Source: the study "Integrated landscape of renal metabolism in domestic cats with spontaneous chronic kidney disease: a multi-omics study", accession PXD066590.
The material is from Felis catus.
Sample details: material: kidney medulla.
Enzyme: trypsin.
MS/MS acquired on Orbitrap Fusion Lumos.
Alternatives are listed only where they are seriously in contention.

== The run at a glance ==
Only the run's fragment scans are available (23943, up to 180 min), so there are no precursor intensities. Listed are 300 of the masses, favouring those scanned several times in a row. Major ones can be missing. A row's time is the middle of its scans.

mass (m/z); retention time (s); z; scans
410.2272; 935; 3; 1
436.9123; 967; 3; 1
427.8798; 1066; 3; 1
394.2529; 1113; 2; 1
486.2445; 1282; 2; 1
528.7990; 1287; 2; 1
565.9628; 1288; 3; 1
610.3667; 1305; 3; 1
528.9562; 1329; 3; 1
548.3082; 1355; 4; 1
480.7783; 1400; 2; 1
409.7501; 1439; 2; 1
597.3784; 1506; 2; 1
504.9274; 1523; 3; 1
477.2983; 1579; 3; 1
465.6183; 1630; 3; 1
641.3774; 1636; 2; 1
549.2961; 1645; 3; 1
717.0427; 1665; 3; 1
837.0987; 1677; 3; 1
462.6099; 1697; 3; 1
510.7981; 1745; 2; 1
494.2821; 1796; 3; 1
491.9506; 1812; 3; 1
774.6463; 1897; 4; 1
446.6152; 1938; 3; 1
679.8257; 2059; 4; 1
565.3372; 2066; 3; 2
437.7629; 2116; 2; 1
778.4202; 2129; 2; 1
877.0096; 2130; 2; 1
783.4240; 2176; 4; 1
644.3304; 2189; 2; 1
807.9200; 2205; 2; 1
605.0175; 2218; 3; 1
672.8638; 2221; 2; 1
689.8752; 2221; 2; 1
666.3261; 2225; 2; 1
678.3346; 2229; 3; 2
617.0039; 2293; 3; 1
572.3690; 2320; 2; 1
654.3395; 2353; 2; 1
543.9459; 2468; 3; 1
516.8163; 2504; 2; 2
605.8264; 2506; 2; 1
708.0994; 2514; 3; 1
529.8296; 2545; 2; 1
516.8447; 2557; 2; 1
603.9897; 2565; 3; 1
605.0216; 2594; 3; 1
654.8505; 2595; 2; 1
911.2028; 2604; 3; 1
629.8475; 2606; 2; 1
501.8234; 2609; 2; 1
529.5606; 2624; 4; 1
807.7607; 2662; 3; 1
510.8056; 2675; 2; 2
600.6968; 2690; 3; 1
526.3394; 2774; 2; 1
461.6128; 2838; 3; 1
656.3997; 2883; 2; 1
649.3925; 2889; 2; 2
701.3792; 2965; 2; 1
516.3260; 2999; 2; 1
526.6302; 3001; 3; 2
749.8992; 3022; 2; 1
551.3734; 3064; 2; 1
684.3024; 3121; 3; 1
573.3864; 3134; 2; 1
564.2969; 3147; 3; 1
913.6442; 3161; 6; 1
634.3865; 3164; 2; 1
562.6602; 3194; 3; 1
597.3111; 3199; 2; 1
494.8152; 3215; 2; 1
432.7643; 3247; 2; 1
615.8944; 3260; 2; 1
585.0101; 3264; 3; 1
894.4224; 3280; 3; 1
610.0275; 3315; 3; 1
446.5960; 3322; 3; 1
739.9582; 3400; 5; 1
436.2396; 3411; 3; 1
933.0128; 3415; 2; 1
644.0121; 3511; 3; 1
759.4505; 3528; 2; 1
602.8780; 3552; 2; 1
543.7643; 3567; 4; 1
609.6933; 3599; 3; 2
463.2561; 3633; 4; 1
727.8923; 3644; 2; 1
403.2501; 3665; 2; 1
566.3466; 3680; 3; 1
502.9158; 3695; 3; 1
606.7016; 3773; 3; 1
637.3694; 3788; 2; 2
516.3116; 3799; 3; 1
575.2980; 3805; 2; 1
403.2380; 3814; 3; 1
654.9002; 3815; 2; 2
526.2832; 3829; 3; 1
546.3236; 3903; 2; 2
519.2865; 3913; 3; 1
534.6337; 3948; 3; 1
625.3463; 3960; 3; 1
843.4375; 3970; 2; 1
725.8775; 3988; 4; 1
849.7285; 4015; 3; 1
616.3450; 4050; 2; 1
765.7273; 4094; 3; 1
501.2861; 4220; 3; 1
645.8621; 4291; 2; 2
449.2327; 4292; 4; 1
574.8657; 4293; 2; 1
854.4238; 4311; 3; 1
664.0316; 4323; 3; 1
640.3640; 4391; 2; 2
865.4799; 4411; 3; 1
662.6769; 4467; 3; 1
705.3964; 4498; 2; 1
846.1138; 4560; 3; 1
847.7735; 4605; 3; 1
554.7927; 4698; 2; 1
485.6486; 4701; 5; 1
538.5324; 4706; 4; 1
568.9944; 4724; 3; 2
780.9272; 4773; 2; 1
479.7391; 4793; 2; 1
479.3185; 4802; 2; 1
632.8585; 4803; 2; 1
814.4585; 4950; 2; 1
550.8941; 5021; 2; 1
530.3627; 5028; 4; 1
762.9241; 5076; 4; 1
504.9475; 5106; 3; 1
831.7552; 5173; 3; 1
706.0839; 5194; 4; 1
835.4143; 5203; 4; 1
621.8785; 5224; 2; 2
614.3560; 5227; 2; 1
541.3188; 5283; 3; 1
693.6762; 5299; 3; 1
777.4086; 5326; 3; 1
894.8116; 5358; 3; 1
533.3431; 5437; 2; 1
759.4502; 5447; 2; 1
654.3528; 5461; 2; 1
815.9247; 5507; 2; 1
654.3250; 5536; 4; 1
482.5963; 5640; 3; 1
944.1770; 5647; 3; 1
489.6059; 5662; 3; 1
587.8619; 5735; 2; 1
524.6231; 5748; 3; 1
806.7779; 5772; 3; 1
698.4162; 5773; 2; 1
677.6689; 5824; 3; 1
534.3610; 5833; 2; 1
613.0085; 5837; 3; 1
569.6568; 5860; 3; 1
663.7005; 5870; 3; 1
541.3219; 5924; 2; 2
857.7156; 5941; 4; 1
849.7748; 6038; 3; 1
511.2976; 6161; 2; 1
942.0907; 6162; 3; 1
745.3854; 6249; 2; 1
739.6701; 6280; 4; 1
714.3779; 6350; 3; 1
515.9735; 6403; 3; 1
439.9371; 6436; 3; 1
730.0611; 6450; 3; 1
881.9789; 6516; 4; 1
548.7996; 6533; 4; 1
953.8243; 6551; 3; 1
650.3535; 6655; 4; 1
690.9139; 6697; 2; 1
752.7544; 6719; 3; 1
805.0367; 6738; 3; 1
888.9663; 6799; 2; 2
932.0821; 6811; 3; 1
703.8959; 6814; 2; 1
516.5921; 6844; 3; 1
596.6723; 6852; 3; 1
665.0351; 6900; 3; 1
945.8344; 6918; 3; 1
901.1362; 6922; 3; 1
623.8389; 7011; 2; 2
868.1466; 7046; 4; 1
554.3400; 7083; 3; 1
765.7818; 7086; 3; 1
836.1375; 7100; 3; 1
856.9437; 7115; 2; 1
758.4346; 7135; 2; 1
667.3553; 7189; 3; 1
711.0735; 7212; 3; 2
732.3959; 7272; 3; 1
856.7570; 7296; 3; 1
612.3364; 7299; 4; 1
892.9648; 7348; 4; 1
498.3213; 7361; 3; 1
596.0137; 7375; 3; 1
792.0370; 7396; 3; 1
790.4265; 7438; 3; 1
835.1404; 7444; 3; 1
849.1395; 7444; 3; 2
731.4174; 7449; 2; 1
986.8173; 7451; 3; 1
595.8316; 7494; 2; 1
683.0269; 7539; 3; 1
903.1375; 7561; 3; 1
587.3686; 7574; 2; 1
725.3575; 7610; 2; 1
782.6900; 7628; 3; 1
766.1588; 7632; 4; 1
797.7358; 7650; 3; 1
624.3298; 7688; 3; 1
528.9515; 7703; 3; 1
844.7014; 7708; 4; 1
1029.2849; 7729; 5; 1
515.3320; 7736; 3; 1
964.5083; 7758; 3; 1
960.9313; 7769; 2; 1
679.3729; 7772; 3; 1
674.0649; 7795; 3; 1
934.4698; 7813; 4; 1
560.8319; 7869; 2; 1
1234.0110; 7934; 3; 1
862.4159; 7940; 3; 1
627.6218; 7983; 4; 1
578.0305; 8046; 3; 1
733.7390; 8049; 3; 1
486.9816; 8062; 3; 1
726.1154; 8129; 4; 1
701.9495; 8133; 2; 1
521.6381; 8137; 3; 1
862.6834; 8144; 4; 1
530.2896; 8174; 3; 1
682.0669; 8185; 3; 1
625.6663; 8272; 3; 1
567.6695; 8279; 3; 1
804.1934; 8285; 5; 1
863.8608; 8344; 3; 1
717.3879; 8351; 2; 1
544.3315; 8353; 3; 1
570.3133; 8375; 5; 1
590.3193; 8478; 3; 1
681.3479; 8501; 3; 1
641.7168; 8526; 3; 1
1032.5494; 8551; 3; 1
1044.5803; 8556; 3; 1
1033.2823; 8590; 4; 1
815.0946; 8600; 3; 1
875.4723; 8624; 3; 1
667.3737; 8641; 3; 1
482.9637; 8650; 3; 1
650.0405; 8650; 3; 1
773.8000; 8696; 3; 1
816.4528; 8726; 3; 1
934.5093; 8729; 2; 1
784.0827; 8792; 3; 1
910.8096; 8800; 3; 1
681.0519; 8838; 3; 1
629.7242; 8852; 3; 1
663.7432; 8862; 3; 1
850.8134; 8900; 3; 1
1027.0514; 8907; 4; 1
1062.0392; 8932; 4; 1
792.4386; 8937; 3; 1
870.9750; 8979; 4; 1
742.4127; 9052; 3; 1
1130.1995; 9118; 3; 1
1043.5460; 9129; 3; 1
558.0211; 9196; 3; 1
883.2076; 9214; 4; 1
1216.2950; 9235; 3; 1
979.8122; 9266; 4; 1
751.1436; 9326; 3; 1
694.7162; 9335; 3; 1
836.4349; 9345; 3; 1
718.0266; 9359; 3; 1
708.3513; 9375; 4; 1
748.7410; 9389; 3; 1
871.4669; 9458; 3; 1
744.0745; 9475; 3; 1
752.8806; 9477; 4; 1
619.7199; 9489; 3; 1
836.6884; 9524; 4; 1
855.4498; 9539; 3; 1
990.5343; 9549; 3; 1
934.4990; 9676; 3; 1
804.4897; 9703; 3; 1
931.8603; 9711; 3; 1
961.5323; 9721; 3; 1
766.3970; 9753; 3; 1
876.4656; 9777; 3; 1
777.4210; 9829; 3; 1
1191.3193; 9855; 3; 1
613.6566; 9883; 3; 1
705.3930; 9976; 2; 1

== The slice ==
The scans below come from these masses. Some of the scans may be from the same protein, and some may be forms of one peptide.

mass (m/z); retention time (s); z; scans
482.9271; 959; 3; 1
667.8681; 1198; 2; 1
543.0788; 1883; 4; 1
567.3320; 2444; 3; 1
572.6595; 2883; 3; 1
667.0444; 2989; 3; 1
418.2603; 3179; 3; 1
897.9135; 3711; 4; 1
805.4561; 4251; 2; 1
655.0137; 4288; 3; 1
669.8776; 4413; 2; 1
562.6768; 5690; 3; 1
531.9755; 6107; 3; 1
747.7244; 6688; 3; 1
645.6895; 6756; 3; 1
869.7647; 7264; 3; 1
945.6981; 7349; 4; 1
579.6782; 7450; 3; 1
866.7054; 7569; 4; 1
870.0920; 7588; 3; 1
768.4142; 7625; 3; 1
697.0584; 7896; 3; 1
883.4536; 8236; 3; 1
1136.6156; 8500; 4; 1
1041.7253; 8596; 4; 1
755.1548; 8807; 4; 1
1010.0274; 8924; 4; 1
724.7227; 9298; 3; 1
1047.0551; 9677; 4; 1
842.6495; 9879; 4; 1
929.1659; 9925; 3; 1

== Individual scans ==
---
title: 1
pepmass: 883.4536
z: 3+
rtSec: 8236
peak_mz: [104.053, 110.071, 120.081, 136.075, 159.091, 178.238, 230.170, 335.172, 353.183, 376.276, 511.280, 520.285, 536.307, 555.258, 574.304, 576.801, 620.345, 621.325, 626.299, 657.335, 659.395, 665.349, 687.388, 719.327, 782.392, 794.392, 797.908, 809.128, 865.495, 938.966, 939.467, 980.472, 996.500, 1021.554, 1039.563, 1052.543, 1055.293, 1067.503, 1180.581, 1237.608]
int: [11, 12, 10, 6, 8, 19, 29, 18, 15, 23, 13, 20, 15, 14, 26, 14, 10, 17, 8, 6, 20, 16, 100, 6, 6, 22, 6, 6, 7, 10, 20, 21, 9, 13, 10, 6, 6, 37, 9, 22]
Ion assignments: 104.05: imm M, 159.09: imm W, 230.17: intact tag, 353.18: internal-PPGT, 376.28: y1, 536.31: y2, 555.26: internal-PPGTMA, 574.30: b3, 659.40: a4, 665.35: y3, 687.39: b4, 794.39: y4, 980.47: y5, 1021.55: b8-H2O, 1039.56: b8, 1067.50: y6, 1180.58: y7, 1237.61: y8
Proposed sequence: [+229.1629]-ETNIPPGTMAAVGLSWEEC[+57.0215]K[+229.1629]
Chance of being right: 99%
Other possibilities: n/a

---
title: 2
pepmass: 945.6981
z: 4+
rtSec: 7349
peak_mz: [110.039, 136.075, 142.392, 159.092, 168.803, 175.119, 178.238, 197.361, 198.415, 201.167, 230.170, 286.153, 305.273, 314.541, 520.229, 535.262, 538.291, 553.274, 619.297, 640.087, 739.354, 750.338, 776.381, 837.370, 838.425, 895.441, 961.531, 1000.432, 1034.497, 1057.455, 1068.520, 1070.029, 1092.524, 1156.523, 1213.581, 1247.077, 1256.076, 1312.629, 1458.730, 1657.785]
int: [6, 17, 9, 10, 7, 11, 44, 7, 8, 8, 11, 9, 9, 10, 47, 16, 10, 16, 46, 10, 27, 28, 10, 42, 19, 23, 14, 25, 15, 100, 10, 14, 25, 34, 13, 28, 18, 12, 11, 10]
Ion assignments: 136.08: imm Y, 159.09: imm W, 175.12: y1, 286.15: y2-NH3, 520.23: y4, 535.26: b6-H2O, 553.27: b6, 619.30: y5, 739.35: b7, 750.34: y6, 837.37: y7, 838.43: b8, 895.44: b9, 1000.43: y8, 1034.50: y18++, 1057.46: y9, 1070.03: y19++, 1092.52: b22++, 1156.52: y10, 1213.58: y22++, 1247.08: b25-H2O++, 1256.08: b25++, 1312.63: b26++
Proposed sequence: GTHTGVWVGVSGSEASEALSRDPETLVGYSMVGC[+57.0215]QR
Chance of being right: 90%
Other possibilities: n/a

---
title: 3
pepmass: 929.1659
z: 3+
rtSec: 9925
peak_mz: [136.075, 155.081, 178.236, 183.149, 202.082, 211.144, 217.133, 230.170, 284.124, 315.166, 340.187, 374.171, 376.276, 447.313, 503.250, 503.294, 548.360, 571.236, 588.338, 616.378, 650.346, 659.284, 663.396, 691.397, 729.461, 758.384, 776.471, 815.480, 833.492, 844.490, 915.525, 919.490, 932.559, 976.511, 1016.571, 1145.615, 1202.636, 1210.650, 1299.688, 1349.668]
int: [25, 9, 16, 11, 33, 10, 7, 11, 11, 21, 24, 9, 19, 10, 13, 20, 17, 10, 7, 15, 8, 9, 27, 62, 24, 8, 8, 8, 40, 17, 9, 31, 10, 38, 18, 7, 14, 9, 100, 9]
Ion assignments: 136.08: imm Y, 155.08: internal-PG, 183.15: internal-IP-CO, 202.08: b2, 211.14: internal-IP, 284.12: internal-PGE, 315.17: b3, 340.19: internal-PLE, 503.25: internal-PLEY, 503.29: y5, 571.24: internal-PGETAD, 616.38: y6, 650.35: y13++, 729.46: y7, 758.38: b8, 844.49: y8, 915.53: y9, 1016.57: y10, 1145.62: y11, 1202.64: y12, 1210.65: b12, 1299.69: y13
Proposed sequence: SNLVGMGVIPLEYLPGETADILGLTGR
Chance of being right: 99%
Other possibilities: n/a

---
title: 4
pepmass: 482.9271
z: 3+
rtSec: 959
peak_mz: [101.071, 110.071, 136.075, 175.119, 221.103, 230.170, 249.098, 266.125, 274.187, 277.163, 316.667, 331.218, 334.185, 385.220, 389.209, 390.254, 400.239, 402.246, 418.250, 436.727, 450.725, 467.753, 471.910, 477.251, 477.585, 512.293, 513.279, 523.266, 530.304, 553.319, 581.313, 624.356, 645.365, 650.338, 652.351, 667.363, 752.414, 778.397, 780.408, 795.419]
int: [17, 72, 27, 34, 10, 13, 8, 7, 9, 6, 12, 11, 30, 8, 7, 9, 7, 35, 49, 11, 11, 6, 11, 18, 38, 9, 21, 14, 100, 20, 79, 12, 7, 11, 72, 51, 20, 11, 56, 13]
Ion assignments: 101.07: imm Q, 110.07: imm H, 136.08: imm Y, 175.12: y1, 230.17: intact tag, 266.13: internal-QH, 274.19: y2, 331.22: b1, 334.19: y5++, 385.22: y3-NH3, 390.25: a2, 400.24: b2-H2O, 402.25: y3, 418.25: b2, 450.73: b6-NH3++, 477.25: prec-NH3+++, 512.29: y4-H2O, 513.28: y4-NH3, 523.27: b7++, 530.30: y4, 553.32: a3, 581.31: b3, 624.36: a4, 650.34: y5-NH3, 652.35: b4, 667.36: y5, 752.41: a5, 778.40: y6-NH3, 780.41: b5, 795.42: y6
Proposed sequence: [+229.1629]-TSYAQHQQVR
Chance of being right: 99%
Other possibilities: n/a

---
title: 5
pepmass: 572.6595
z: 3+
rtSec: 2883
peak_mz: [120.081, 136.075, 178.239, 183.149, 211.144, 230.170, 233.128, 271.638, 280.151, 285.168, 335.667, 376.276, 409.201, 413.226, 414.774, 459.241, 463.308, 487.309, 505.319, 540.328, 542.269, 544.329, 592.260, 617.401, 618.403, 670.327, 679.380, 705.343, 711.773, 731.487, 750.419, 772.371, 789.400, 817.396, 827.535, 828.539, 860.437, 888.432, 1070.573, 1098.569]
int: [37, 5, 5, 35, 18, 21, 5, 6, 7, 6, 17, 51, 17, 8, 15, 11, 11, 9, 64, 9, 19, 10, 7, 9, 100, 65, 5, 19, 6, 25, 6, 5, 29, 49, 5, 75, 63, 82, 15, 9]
Ion assignments: 120.08: imm F, 183.15: internal-PI-CO, 211.14: internal-PI, 230.17: intact tag, 271.64: b4++, 285.17: b2, 335.67: b5++, 376.28: y1, 409.20: b6++, 413.23: b3, 414.77: y5++, 487.31: y2-H2O, 505.32: y2, 542.27: b4, 618.40: y3, 670.33: b5, 731.49: y4, 789.40: a6, 817.40: b6, 828.54: y5, 860.44: a7, 888.43: b7, 1070.57: a9, 1098.57: b9
Proposed sequence: RQQEQFAPILEK[+229.1629]
Chance of being right: 99%
Other possibilities: n/a

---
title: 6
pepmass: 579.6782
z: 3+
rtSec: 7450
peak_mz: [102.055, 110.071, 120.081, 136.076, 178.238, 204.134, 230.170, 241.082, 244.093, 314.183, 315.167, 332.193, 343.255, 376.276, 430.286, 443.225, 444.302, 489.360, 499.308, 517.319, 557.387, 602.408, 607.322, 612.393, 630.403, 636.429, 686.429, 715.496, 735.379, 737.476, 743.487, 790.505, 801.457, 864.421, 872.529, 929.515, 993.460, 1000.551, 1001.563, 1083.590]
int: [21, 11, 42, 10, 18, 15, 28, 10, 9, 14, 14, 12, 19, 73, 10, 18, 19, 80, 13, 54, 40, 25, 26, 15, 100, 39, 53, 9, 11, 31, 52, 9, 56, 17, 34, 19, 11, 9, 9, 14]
Ion assignments: 102.06: imm E, 120.08: imm F, 230.17: intact tag, 244.09: internal-DQ, 343.26: b1, 376.28: y1, 444.30: b2, 489.36: y2, 557.39: b3, 636.43: y3, 686.43: b4, 737.48: y4, 790.51: y5-H2O, 801.46: b5, 929.52: b6, 1000.55: b7, 1083.59: b8-H2O
Proposed sequence: [+229.1629]-LTLEDQATFIK[+229.1629]
Chance of being right: 99%
Other possibilities: n/a

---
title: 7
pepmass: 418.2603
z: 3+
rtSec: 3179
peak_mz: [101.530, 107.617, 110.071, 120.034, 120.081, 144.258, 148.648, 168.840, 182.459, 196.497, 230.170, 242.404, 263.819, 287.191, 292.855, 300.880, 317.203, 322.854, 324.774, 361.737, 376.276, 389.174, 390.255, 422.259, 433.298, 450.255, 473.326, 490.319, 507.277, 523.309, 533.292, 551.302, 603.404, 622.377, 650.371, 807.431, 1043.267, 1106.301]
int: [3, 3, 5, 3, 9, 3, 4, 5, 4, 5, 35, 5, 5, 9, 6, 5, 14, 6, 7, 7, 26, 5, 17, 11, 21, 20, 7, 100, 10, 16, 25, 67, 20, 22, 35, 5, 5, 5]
Ion assignments: 230.17: intact tag, 287.19: b1, 376.28: y1, 422.26: a2, 433.30: y2, 450.26: b2, 490.32: y3, 523.31: a3, 533.29: b3-H2O, 551.30: b3, 603.40: y4, 622.38: a4, 650.37: b4
Proposed sequence: [+229.1629]-GYTVLGGK[+229.1629]
Chance of being right: 99%
Other possibilities: n/a

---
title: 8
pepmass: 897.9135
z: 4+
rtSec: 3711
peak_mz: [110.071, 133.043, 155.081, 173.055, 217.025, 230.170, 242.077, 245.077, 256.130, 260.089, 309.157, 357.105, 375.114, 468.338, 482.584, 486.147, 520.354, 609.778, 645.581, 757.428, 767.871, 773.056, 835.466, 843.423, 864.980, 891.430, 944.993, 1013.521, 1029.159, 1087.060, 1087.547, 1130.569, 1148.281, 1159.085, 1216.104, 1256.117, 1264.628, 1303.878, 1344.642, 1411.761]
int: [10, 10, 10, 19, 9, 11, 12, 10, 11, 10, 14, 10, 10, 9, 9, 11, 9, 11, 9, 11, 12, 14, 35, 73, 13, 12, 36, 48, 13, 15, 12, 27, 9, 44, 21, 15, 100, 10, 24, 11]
Ion assignments: 110.07: imm H, 133.04: imm C(cam), 155.08: internal-PG, 173.06: b2, 230.17: intact tag, 242.08: b3-H2O, 245.08: internal-DE, 256.13: internal-PGT, 260.09: b3, 357.11: b4-H2O, 375.11: b4, 486.15: b5-H2O, 757.43: y11++, 773.06: y18+++, 835.47: y7, 843.42: y20+++, 864.98: y13++, 944.99: y14++, 1013.52: y15++, 1029.16: y26+++, 1087.06: y16++, 1130.57: y17++, 1159.09: y18++, 1216.10: y19++, 1256.12: y20-NH3++, 1264.63: y20++, 1344.64: y21++
Proposed sequence: DGSDEPGTAAC[+57.0215]PNGSFHC[+57.0215]TNTGYK[+229.1629]PLYISSR
Chance of being right: 99%
Other possibilities: n/a

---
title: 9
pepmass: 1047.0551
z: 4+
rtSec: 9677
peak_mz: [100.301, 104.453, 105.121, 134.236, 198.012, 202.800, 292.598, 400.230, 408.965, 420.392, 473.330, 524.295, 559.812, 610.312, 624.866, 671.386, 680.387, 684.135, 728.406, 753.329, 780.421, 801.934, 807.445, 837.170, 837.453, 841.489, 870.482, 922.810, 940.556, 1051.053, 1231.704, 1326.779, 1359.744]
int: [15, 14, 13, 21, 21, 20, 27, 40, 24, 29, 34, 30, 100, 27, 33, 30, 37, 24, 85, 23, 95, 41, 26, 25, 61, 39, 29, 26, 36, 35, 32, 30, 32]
Ion assignments: 400.23: y3, 524.30: b8++, 559.81: b9++, 610.31: b3, 671.39: y6, 680.39: b11++, 728.41: y7, 780.42: b5, 801.93: b13++, 837.45: b14++, 841.49: y8, 940.56: y9, 1051.05: b19++, 1231.70: b10, 1359.74: b11
Proposed sequence: [+229.1629]-QHDGLPGLAIQWGAVGDVGIVLESMGSNDVVIGGTLPQR
Chance of being right: 90%
Other possibilities: n/a

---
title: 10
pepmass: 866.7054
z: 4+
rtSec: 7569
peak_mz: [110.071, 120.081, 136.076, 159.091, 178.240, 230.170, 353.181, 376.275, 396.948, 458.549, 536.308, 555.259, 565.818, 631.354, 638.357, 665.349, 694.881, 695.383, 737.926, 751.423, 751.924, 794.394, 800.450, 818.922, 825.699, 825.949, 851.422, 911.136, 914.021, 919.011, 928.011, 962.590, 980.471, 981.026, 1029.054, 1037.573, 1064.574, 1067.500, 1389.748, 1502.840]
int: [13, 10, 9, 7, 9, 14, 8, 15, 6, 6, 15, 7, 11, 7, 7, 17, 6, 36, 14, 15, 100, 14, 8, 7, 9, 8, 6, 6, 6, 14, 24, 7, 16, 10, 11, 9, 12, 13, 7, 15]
Compared with scan 1, this peptide measures about 815.45 Da heavier. Recurring here: scan 1's y1, y2, y3, y4, y5 and y6. Moved by the same mass: that scan's b3 to 1389.75 (b8 here), b4 to 1502.84 (b9 here).
Ion assignments: 159.09: imm W, 230.17: intact tag, 353.18: internal-PPGT, 376.28: y1, 536.31: y2, 555.26: internal-PPGTMA, 638.36: b7++, 665.35: y3, 695.38: b8++, 751.92: b9++, 794.39: y4, 800.45: b10++, 919.01: b13-H2O++, 928.01: b13++, 980.47: y5, 1029.05: b15++, 1064.57: b16++, 1067.50: y6, 1389.75: b8, 1502.84: b9
Proposed sequence: [+229.1629]-GQC[+57.0215]IK[+229.1629]ETNIPPGTMAAVGLSWEEC[+57.0215]K[+229.1629]
Chance of being right: 99%
Other possibilities: n/a

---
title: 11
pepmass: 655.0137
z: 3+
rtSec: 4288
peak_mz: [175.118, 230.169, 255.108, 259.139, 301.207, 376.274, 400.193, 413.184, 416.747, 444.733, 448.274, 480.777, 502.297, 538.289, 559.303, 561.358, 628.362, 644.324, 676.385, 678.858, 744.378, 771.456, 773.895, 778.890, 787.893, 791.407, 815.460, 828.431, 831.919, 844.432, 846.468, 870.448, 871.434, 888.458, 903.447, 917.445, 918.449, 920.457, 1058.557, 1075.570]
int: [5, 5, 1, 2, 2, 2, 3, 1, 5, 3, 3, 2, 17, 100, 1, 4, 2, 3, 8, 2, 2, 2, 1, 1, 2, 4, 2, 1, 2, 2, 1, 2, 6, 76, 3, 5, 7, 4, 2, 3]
Ion assignments: 175.12: y1, 230.17: intact tag, 259.14: y2-NH3, 301.21: b1, 400.19: internal-DRQ, 413.18: internal-PPSM, 416.75: b5++, 444.73: y8++, 448.27: b2, 480.78: b6++, 538.29: b7++, 561.36: b3, 644.32: y11++, 676.39: b4, 678.86: b10++, 744.38: b11++, 778.89: b12-H2O++, 787.89: b12++, 791.41: y7, 815.46: b5-NH3, 831.92: y14++, 844.43: b13++, 870.45: y8-H2O, 871.43: y8-NH3, 888.46: y8, 1075.57: b7
Proposed sequence: [+229.1629]-AFLDRQDPPSMSITR
Chance of being right: 99%
Other possibilities: n/a

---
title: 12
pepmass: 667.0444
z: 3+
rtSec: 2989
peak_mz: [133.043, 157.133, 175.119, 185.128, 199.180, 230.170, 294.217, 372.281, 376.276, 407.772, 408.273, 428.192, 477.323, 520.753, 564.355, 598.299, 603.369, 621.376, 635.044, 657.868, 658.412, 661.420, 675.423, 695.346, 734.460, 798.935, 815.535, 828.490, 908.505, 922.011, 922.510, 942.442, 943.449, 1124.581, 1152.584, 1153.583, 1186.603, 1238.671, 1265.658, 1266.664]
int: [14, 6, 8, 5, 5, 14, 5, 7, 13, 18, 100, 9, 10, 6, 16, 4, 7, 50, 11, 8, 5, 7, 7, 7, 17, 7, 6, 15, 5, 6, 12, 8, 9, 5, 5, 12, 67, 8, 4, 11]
Ion assignments: 133.04: imm C(cam), 157.13: a2, 185.13: b2, 230.17: intact tag, 376.28: y1, 477.32: y2, 564.36: y3, 603.37: y4-H2O, 621.38: y4, 695.35: internal-PSRQEP, 734.46: y5, 942.44: b8, 943.45: b8 isotope, 1124.58: a10, 1152.58: b10, 1265.66: b11
Proposed sequence: ALC[+57.0215]PSRQEPLLIGSTK[+229.1629]
Chance of being right: 99%
Other possibilities: n/a

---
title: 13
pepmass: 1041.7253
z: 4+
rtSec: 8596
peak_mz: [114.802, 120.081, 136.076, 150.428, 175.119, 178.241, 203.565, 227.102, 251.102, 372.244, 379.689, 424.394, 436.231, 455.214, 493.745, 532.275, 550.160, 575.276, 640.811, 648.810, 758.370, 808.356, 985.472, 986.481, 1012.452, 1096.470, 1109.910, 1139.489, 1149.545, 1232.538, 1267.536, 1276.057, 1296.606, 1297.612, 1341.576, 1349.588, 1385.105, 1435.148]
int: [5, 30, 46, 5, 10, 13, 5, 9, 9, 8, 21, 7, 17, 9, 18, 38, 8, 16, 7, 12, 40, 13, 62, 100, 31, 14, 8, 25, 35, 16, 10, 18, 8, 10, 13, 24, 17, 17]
Ion assignments: 120.08: imm F, 136.08: imm Y, 175.12: y1, 227.10: internal-PE, 372.24: b2, 455.21: internal-PELD, 532.28: b3, 758.37: b5, 808.36: y7, 986.48: b7, 1012.45: y9, 1139.49: y21++, 1149.55: b8, 1232.54: y23++, 1267.54: y24-NH3++, 1276.06: y24++, 1296.61: b9, 1297.61: b9 isotope, 1349.59: y25++, 1385.11: y26++
Proposed sequence: [+229.1629]-AAC[+57.0215]PELDYFVAFSSVSC[+57.0215]GRGNAGQTNYGFANSTMER
Chance of being right: 90%
Other possibilities: n/a

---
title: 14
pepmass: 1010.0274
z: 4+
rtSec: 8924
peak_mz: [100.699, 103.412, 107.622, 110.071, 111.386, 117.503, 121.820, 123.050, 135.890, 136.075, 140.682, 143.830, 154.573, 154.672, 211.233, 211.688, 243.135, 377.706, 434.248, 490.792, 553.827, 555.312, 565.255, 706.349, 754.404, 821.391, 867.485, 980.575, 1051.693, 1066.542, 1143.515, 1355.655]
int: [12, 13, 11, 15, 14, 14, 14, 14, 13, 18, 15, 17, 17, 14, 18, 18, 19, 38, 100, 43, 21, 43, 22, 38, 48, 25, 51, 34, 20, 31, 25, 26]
Ion assignments: 110.07: imm H, 565.26: internal-PAC[+57.0215]HV, 706.35: y6, 754.40: b5, 821.39: y7, 867.49: b6, 980.58: b7, 1066.54: y19++, 1143.52: y10, 1355.66: y12
Proposed sequence: [+229.1629]-NGPQQLLEAALTQPVDPAC[+57.0215]HVLVIVGQHDSPEFAR as its M+1 isotope
Chance of being right: 60%
Other possibilities: n/a

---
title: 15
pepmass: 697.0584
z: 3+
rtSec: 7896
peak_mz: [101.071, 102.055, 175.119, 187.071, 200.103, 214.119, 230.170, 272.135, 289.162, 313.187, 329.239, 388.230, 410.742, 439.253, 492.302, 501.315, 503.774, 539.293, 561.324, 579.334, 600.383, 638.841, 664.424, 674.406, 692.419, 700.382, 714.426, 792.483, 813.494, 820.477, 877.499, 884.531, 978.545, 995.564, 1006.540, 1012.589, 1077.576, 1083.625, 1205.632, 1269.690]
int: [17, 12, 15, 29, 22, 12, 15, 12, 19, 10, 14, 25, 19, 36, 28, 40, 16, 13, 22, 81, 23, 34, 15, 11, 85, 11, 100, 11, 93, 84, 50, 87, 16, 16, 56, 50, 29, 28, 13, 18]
Ion assignments: 101.07: imm Q, 102.06: imm E, 175.12: y1, 187.07: internal-GE, 200.10: internal-AQ, 214.12: internal-VN, 230.17: intact tag, 272.14: y2-NH3, 289.16: y2, 313.19: internal-VNV, 329.24: b1, 388.23: y3, 492.30: b2, 501.32: y4, 561.32: b3-H2O, 579.33: b3, 600.38: y5, 664.42: a4, 674.41: b4-H2O, 692.42: b4, 714.43: y6, 792.48: a5, 813.49: y7, 820.48: b5, 877.50: b6, 884.53: y8, 978.55: a7, 995.56: y9-NH3, 1006.54: b7, 1012.59: y9, 1077.58: b8, 1083.63: y10, 1205.63: b9, 1269.69: y12
Proposed sequence: [+229.1629]-VYSLQGEAQAVNVLVNR
Chance of being right: 99%
Other possibilities: n/a

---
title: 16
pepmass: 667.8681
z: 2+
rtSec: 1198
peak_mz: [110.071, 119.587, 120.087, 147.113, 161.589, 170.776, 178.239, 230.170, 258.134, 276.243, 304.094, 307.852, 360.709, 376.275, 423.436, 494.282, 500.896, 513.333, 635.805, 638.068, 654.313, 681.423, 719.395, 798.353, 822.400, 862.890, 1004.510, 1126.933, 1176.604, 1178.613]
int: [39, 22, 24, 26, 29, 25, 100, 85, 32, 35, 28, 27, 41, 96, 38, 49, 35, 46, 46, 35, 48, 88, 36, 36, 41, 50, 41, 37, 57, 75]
Ion assignments: 110.07: imm H, 230.17: intact tag, 376.28: y1, 494.28: b2, 513.33: y2, 654.31: b3, 681.42: y4, 822.40: b5, 1004.51: y6
Proposed sequence: [+229.1629]-TYC[+57.0215]PAHK[+229.1629]
Chance of being right: 99%
Other possibilities: n/a

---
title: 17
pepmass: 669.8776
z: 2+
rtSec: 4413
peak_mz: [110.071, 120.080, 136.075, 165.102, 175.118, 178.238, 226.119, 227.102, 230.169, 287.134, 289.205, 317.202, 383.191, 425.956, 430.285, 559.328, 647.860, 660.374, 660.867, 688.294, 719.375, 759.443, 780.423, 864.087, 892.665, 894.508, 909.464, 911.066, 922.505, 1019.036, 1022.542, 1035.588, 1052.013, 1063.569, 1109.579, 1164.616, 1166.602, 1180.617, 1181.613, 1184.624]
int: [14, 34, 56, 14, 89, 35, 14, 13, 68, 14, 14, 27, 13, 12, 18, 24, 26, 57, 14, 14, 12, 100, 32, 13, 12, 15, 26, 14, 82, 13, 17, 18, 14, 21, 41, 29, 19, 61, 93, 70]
Ion assignments: 136.08: imm Y, 175.12: y1, 230.17: intact tag, 287.13: y2-NH3, 289.21: a1, 317.20: b1, 430.29: b2, 559.33: b3, 660.37: b4, 660.87: prec-H2O++, 759.44: b5, 780.42: y6, 894.51: a6, 909.46: y7, 922.51: b6, 1022.54: y8, 1035.59: b7
Proposed sequence: [+229.1629]-SLETVYLER
Chance of being right: 99%
Other possibilities: n/a

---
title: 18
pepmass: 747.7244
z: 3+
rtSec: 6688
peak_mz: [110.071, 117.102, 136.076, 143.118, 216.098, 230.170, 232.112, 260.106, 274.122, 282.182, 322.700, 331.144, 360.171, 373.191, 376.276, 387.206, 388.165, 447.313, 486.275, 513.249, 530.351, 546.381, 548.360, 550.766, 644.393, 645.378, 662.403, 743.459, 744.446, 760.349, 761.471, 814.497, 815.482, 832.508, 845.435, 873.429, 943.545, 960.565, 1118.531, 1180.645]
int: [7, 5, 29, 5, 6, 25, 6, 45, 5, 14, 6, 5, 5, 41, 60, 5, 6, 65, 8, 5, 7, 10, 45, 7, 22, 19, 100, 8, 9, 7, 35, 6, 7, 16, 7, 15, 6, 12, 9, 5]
Ion assignments: -
Proposed sequence: unassigned

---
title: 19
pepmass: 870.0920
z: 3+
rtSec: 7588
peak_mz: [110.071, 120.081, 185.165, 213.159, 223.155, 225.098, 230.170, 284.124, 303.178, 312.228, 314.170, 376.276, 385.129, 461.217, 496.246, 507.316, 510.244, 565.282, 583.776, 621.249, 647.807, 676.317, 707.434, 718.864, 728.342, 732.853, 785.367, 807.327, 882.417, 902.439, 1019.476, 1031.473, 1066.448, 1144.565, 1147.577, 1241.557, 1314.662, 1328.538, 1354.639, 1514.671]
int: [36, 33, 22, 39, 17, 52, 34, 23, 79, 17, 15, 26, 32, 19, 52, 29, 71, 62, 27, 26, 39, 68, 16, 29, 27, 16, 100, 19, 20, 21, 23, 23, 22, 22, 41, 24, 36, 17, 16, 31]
Ion assignments: 110.07: imm H, 120.08: imm F, 230.17: intact tag, 303.18: y3, 314.17: internal-LEA, 510.24: b7++, 565.28: b3, 583.78: b8++, 647.81: b9++, 676.32: b10++, 728.34: b4, 732.85: b11++, 785.37: b5, 882.42: b6, 902.44: y9, 1019.48: b7, 1031.47: y10, 1144.57: y11, 1314.66: y13
Proposed sequence: [+229.1629]-GYDYGPHFQGILEANLEGN[+0.9840]AGR
Chance of being right: 90%
Other possibilities: [+229.1629]-GYDYGPHFQGILEAN[+0.9840]LEGNAGR (confidence 5%)
The doubt is over which residue is modified.

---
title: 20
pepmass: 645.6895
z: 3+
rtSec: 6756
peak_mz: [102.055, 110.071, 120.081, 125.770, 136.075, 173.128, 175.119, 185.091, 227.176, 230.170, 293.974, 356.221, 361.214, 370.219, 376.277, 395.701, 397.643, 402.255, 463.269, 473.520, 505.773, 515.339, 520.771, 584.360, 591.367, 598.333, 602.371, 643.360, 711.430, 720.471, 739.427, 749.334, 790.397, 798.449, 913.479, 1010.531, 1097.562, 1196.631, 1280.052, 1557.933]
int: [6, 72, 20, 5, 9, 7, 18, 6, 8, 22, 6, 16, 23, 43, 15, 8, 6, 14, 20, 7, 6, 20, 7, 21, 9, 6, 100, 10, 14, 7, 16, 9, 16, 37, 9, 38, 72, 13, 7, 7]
Ion assignments: 110.07: imm H, 120.08: imm F, 136.08: imm Y, 175.12: y1, 185.09: internal-SP, 230.17: intact tag, 361.21: b5-H2O++, 370.22: b5++, 402.26: b2, 463.27: b7++, 505.77: y8++, 515.34: b3, 584.36: b4-H2O, 598.33: y4, 602.37: b4, 739.43: b5, 798.45: y6, 913.48: y7, 1010.53: y8, 1097.56: y9, 1196.63: y10
Proposed sequence: [+229.1629]-ATISHVSPDSLYLFR
Chance of being right: 99%
Other possibilities: n/a

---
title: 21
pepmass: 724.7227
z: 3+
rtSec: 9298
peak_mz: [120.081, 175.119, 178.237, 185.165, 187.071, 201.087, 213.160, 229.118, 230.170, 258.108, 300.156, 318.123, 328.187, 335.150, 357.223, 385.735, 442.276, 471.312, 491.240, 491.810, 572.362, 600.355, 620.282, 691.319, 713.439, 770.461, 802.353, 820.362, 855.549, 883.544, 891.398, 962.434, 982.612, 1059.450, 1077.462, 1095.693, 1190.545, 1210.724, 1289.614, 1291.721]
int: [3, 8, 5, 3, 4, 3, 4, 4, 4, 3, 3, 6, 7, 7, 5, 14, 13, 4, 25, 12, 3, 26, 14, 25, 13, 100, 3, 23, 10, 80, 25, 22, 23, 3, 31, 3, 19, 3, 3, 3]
Ion assignments: 175.12: y1, 185.17: internal-LV-CO, 187.07: internal-DA, 201.09: internal-AE, 213.16: internal-LV, 229.12: internal-LD, 230.17: intact tag, 258.11: internal-DAA, 300.16: internal-ELG, 318.12: y2-NH3, 328.19: internal-VLD, 335.15: y2, 471.31: b3, 491.24: y4, 572.36: a4, 600.36: b4, 620.28: y5, 691.32: y6, 713.44: b5, 770.46: b6, 802.35: y7-H2O, 820.36: y7, 855.55: a7, 883.54: b7, 891.40: y8, 962.43: y9, 982.61: b8, 1059.45: y10-H2O, 1077.46: y10, 1095.69: b9, 1190.55: y11, 1210.72: b10, 1289.61: y12
Proposed sequence: [+229.1629]-GLAELGLVLDAAEAEGVC[+57.0215]R
Chance of being right: 99%
Other possibilities: n/a

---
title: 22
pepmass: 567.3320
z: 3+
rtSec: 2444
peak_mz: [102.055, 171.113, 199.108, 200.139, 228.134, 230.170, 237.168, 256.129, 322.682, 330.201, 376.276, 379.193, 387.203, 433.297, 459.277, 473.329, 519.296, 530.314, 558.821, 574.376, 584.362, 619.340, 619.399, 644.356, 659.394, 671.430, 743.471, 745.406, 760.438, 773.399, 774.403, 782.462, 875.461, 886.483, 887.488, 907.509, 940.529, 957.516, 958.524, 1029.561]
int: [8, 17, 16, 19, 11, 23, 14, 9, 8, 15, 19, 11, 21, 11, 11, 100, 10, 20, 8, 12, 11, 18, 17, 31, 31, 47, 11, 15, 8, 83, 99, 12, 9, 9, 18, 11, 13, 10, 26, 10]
Ion assignments: 102.06: imm E, 171.11: internal-PT-CO, 199.11: internal-PT, 230.17: intact tag, 237.17: y2++, 376.28: y1, 459.28: b3, 473.33: y2, 530.31: b4, 574.38: y3, 644.36: b5, 671.43: y4, 745.41: a6, 773.40: b6, 774.40: b6 isotope, 886.48: b7, 887.49: b7 isotope, 957.52: b8, 958.52: b8 isotope
Proposed sequence: [+229.1629]-AGTANELAAPTPK[+229.1629] as its M+1 isotope
Chance of being right: 99%
Other possibilities: n/a

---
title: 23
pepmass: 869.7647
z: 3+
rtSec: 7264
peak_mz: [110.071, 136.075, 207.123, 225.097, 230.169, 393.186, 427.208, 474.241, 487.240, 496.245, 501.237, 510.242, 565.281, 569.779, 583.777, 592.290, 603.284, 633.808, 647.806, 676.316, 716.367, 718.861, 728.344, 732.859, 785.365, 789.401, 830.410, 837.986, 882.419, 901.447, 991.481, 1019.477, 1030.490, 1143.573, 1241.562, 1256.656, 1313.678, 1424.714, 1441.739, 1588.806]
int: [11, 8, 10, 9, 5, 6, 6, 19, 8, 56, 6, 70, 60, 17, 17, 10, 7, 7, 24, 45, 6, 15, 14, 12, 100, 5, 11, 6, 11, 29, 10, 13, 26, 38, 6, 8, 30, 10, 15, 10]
Relative to scan 19, this peptide measures about 0.98 Da lighter. The peaks in common include that scan's b5, b6, b7, b7++, b8++, b9++, b10++ and b11++. Moved by the same mass: that scan's y9 to 901.45, y10 to 1030.49, y11 to 1143.57, y13 to 1313.68.
Ion assignments: 110.07: imm H, 136.08: imm Y, 230.17: intact tag, 474.24: y5, 501.24: b7-H2O++, 510.24: b7++, 565.28: b3, 583.78: b8++, 603.28: y6, 647.81: b9++, 676.32: b10++, 716.37: y7, 728.34: b4, 732.86: b11++, 785.37: b5, 789.40: b12++, 830.41: y8, 882.42: b6, 901.45: y9, 991.48: a7, 1019.48: b7, 1030.49: y10, 1143.57: y11, 1256.66: y12, 1313.68: y13, 1424.71: y14-NH3, 1441.74: y14, 1588.81: y15
Proposed sequence: [+229.1629]-GYDYGPHFQGILEANLEGNAGR
Chance of being right: 99%
Other possibilities: n/a

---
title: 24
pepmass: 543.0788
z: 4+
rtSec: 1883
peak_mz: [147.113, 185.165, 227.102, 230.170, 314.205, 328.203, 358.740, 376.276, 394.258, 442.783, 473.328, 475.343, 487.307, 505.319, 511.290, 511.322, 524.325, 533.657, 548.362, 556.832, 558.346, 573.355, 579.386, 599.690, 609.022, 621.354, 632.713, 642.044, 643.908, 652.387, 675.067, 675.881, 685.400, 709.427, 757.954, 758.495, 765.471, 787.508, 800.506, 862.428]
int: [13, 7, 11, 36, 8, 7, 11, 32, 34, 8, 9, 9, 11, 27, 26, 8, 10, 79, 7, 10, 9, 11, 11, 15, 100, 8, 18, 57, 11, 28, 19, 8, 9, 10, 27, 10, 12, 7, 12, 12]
Ion assignments: 230.17: intact tag, 328.20: b4++, 376.28: y1, 475.34: y2, 487.31: b2, 558.35: b3, 579.39: y6++, 643.91: y7++, 685.40: b8++, 709.43: y8++, 757.95: y9++, 800.51: y5
Proposed sequence: K[+229.1629]EAPPMEK[+229.1629]PEVVK[+229.1629]
Chance of being right: 85%
Other possibilities: [+229.1629]-KEAPPMEK[+229.1629]PEVVK[+229.1629] (confidence 15%)
The doubt is over which residue is modified.

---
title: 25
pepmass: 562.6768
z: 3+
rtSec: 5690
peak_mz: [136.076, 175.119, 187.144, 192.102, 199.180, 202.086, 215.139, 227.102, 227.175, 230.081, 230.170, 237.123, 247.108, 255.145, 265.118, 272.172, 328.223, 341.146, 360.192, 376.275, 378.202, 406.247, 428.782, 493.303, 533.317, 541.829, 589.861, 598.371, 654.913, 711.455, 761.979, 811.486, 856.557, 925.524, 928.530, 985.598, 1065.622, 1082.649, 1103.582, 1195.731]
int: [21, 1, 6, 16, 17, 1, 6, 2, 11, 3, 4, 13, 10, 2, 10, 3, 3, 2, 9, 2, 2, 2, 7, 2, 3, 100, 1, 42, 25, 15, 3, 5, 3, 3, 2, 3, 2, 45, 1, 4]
Ion assignments: 136.08: imm Y, 175.12: y1, 187.14: internal-TI-CO, 199.18: internal-II-CO, 215.14: internal-TI, 227.10: internal-PE, 227.18: internal-II, 230.17: intact tag, 237.12: a2, 247.11: b2-H2O, 255.15: y2-NH3, 265.12: b2, 272.17: y2, 328.22: internal-TII, 341.15: internal-PEN, 360.19: b3-H2O, 378.20: b3, 428.78: y5++, 493.30: y6++, 533.32: y7-NH3++, 541.83: y7++, 589.86: y8-NH3++, 598.37: y8++, 654.91: y9++, 711.46: y10++, 761.98: y11++, 811.49: internal-PENLK[+229.1629], 856.56: y5, 985.60: y6, 1065.62: y7-NH3, 1082.65: y7, 1195.73: y8
Proposed sequence: YTIIIPENLK[+229.1629]PR
Chance of being right: 99%
Other possibilities: n/a

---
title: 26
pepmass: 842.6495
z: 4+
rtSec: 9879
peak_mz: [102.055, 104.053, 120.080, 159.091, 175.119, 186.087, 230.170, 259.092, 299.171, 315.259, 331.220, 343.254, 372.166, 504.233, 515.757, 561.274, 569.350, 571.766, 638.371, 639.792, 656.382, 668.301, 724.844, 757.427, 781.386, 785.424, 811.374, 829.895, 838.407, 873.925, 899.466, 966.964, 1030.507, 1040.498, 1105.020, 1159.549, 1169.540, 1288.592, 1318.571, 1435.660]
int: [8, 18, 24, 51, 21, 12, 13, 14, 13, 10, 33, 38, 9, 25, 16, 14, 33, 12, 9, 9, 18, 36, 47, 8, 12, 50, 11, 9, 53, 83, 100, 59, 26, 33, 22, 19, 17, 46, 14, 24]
Ion assignments: 102.06: imm E, 104.05: imm M, 120.08: imm F, 159.09: imm W, 175.12: y1, 186.09: internal-AN, 230.17: intact tag, 259.09: internal-EE, 299.17: internal-ANL, 315.26: a1, 331.22: y2, 343.25: b1, 372.17: internal-WAN, 504.23: y8++, 561.27: y4, 569.35: b3, 638.37: b4-H2O, 639.79: y11++, 656.38: b4, 668.30: y12++, 724.84: y13++, 757.43: a5, 781.39: y14++, 785.42: b5, 829.90: y15-NH3++, 838.41: y15++, 873.93: y16++, 899.47: b6, 966.96: y17++, 1030.51: b7, 1040.50: y18++, 1105.02: y19++, 1159.55: b8, 1169.54: y20++, 1288.59: b9, 1318.57: y12-NH3, 1435.66: b10
Proposed sequence: [+229.1629]-LPESENMEEFWANLIGGVDMVTDDDRR
Chance of being right: 99%
Other possibilities: n/a

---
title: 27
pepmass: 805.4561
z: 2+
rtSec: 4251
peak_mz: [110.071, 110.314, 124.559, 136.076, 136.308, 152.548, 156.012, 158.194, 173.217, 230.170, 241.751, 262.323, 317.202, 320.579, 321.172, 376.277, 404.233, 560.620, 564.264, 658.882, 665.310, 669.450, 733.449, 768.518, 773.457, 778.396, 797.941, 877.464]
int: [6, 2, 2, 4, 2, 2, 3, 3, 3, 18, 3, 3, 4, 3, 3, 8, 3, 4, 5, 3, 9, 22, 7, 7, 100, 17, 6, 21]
Ion assignments: 230.17: intact tag, 317.20: b1, 376.28: y1, 404.23: b2, 564.26: b3, 665.31: b4, 669.45: y4-CH4SO, 733.45: y4, 768.52: y5-CH4SO, 773.46: prec-CH4SO++, 778.40: b5, 877.46: b6
Proposed sequence: [+229.1629]-SSC[+57.0215]TIVPLM[+15.9949]K[+229.1629]
Chance of being right: 99%
Other possibilities: n/a

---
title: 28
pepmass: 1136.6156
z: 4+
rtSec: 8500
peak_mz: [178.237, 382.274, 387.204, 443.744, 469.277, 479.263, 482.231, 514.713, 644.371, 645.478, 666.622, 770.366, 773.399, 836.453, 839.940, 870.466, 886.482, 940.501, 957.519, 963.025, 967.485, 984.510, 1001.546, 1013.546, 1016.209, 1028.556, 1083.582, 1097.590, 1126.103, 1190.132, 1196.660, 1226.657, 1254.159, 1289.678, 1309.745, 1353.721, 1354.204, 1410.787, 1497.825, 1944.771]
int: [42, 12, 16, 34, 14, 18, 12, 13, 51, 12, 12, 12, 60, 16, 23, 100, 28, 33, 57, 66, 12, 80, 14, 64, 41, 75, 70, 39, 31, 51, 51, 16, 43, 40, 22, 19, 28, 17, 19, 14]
Ion assignments: 469.28: internal-QLNL, 644.37: y6, 773.40: b6, 870.47: y8, 886.48: b7, 940.50: b8-NH3, 957.52: b8, 963.03: b15++, 967.49: y9-NH3, 984.51: y9, 1013.55: b16++, 1028.56: b9, 1083.58: y10, 1097.59: b18++, 1126.10: b19++, 1190.13: b20++, 1196.66: y11, 1226.66: b11, 1254.16: b21++, 1289.68: b22++, 1309.75: y12, 1410.79: y13, 1497.83: y14
Proposed sequence: [+229.1629]-AGTANELAAPTPK[+229.1629]EDTPAGQQAQLNLSTLLVNPEGPTLTR
Chance of being right: 99%
Other possibilities: n/a

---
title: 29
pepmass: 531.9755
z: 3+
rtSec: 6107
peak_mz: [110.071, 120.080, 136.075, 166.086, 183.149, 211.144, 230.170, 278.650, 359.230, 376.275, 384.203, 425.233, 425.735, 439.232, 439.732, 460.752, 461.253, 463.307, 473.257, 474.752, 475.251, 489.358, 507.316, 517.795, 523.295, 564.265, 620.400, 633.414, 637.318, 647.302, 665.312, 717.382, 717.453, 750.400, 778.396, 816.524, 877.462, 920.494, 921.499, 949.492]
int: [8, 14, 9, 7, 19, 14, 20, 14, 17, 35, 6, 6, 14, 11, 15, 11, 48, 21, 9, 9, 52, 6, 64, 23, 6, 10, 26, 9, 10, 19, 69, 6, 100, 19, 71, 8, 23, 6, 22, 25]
Against scan 27, this peptide measures about 15.99 Da lighter. The peaks in common include scan 27's b3, b4, b5, b6 and y1. Moved by the same mass: that scan's y4 to 717.45.
Ion assignments: 183.15: internal-PL-CO, 211.14: internal-PL, 230.17: intact tag, 359.23: y4++, 376.28: y1, 507.32: y2, 564.27: b3, 620.40: y3, 637.32: a4, 647.30: b4-H2O, 665.31: b4, 717.45: y4, 750.40: a5, 778.40: b5, 816.52: y5, 877.46: b6
Proposed sequence: [+229.1629]-SSC[+57.0215]TIVPLMK[+229.1629]
Chance of being right: 99%
Other possibilities: n/a

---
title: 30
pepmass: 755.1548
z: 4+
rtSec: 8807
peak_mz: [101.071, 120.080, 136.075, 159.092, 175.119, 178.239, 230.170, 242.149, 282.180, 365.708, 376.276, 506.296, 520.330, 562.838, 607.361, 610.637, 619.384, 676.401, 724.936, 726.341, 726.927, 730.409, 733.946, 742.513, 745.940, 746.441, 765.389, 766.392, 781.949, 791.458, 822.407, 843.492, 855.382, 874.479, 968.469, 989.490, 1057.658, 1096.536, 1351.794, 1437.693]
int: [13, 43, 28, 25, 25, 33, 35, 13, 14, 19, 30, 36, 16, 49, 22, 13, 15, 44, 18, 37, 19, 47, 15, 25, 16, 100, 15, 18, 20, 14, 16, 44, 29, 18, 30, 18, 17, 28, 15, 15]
Ion assignments: 101.07: imm Q, 136.08: imm Y, 175.12: y1, 230.17: intact tag, 242.15: internal-LQ, 282.18: internal-IPA, 365.71: b4++, 506.30: b7++, 562.84: b8++, 619.38: b9++, 676.40: b10++, 726.34: y6, 726.93: b11++, 730.41: b4, 781.95: b12-H2O++, 843.49: b5, 855.38: y7, 968.47: y8, 1096.54: y9, 1351.79: b10, 1437.69: y12
Proposed sequence: [+229.1629]-LYSHIPALLNTQPMLQLEYTATDR
Chance of being right: 99%
Other possibilities: n/a

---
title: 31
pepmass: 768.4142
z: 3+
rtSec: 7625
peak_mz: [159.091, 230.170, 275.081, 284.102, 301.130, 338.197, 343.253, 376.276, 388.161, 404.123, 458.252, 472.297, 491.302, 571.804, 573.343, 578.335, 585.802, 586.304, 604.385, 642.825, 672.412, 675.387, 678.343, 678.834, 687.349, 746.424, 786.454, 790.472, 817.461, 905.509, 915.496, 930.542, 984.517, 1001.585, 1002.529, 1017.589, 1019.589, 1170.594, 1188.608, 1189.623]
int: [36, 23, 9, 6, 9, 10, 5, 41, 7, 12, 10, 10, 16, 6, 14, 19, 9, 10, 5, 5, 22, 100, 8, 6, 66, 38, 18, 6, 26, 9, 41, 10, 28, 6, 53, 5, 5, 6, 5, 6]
Ion assignments: 159.09: imm W, 230.17: intact tag, 301.13: internal-WN, 338.20: y4++, 343.25: b1, 376.28: y1, 388.16: internal-SWN, 472.30: b2, 491.30: y2, 573.34: b3, 578.34: y3, 672.41: b4, 675.39: y4, 746.42: y5, 786.45: b5, 817.46: y6, 915.50: b6, 930.54: y7, 984.52: b7-H2O, 1001.59: y8, 1002.53: b7, 1170.59: b8-H2O, 1188.61: b8
Proposed sequence: [+229.1629]-IETVNESWNALAAPSDK[+229.1629]
Chance of being right: 99%
Other possibilities: n/a

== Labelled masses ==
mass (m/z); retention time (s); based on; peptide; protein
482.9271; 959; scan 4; [+229.1629]-TSYAQHQQVR; RPS3A
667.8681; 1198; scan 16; [+229.1629]-TYC[+57.0215]PAHK[+229.1629]; FASN
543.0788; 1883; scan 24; K[+229.1629]EAPPMEK[+229.1629]PEVVK[+229.1629] (site uncertain); 40S ribosomal protein S15 (A0ABI8A1V5)
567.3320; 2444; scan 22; [+229.1629]-AGTANELAAPTPK[+229.1629] as its M+1 isotope; FASN
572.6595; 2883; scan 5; RQQEQFAPILEK[+229.1629]; FASN
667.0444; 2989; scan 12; ALC[+57.0215]PSRQEPLLIGSTK[+229.1629]; FASN
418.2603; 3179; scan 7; [+229.1629]-GYTVLGGK[+229.1629]; FASN
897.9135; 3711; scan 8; DGSDEPGTAAC[+57.0215]PNGSFHC[+57.0215]TNTGYK[+229.1629]PLYISSR; PRKCSH
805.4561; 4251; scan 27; [+229.1629]-SSC[+57.0215]TIVPLM[+15.9949]K[+229.1629]; FASN
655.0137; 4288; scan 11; [+229.1629]-AFLDRQDPPSMSITR; AZGP1
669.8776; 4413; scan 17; [+229.1629]-SLETVYLER; PPP1R7
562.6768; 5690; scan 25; YTIIIPENLK[+229.1629]PR; ACO1
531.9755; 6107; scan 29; [+229.1629]-SSC[+57.0215]TIVPLMK[+229.1629]; FASN
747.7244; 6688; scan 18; unlabelled; -
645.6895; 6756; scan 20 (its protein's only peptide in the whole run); [+229.1629]-ATISHVSPDSLYLFR; PTPRG (rests on one peptide)
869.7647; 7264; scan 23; [+229.1629]-GYDYGPHFQGILEANLEGNAGR; FASN
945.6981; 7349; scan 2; GTHTGVWVGVSGSEASEALSRDPETLVGYSMVGC[+57.0215]QR; FASN
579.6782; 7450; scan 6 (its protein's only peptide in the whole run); [+229.1629]-LTLEDQATFIK[+229.1629]; DAG1 (rests on one peptide)
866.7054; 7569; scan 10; [+229.1629]-GQC[+57.0215]IK[+229.1629]ETNIPPGTMAAVGLSWEEC[+57.0215]K[+229.1629]; FASN
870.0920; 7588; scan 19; [+229.1629]-GYDYGPHFQGILEANLEGN[+0.9840]AGR (site uncertain); FASN
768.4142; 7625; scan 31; [+229.1629]-IETVNESWNALAAPSDK[+229.1629]; ACO1
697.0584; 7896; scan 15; [+229.1629]-VYSLQGEAQAVNVLVNR; FASN
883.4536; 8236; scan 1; [+229.1629]-ETNIPPGTMAAVGLSWEEC[+57.0215]K[+229.1629]; FASN
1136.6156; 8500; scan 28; [+229.1629]-AGTANELAAPTPK[+229.1629]EDTPAGQQAQLNLSTLLVNPEGPTLTR; FASN
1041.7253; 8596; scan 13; [+229.1629]-AAC[+57.0215]PELDYFVAFSSVSC[+57.0215]GRGNAGQTNYGFANSTMER; FASN
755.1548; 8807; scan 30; [+229.1629]-LYSHIPALLNTQPMLQLEYTATDR; FASN
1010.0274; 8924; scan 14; [+229.1629]-NGPQQLLEAALTQPVDPAC[+57.0215]HVLVIVGQHDSPEFAR as its M+1 isotope (uncertain); AFMID, if the peptide is right
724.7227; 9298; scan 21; [+229.1629]-GLAELGLVLDAAEAEGVC[+57.0215]R; CAPS
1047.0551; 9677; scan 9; [+229.1629]-QHDGLPGLAIQWGAVGDVGIVLESMGSNDVVIGGTLPQR; FASN
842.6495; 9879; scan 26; [+229.1629]-LPESENMEEFWANLIGGVDMVTDDDRR; FASN
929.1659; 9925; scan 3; SNLVGMGVIPLEYLPGETADILGLTGR; ACO1

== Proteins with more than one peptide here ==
- Scans 1, 2, 5, 7, 9, 10, 12, 13, 15, 16, 19, 22, 23, 26, 27, 28, 29 and 30: 16 peptides of Fatty acid synthase (FASN, A0ABI7YDG3). These scans cover residues 166-192, 255-290, 464-479, 622-629, 760-784, 930-939, 1153-1174, 1221-1237, 1260-1271, 1407-1430, 2034-2040, 2163-2198, 2204-2242 and 2350-2389 of its 2668 residues.
- Scans 3, 25 and 31: 3 peptides of Iron-responsive element-binding protein 1 (ACO1, A0ABI7X6T6). These scans cover residues 649-665, 839-865 and 868-879 of its 922 residues.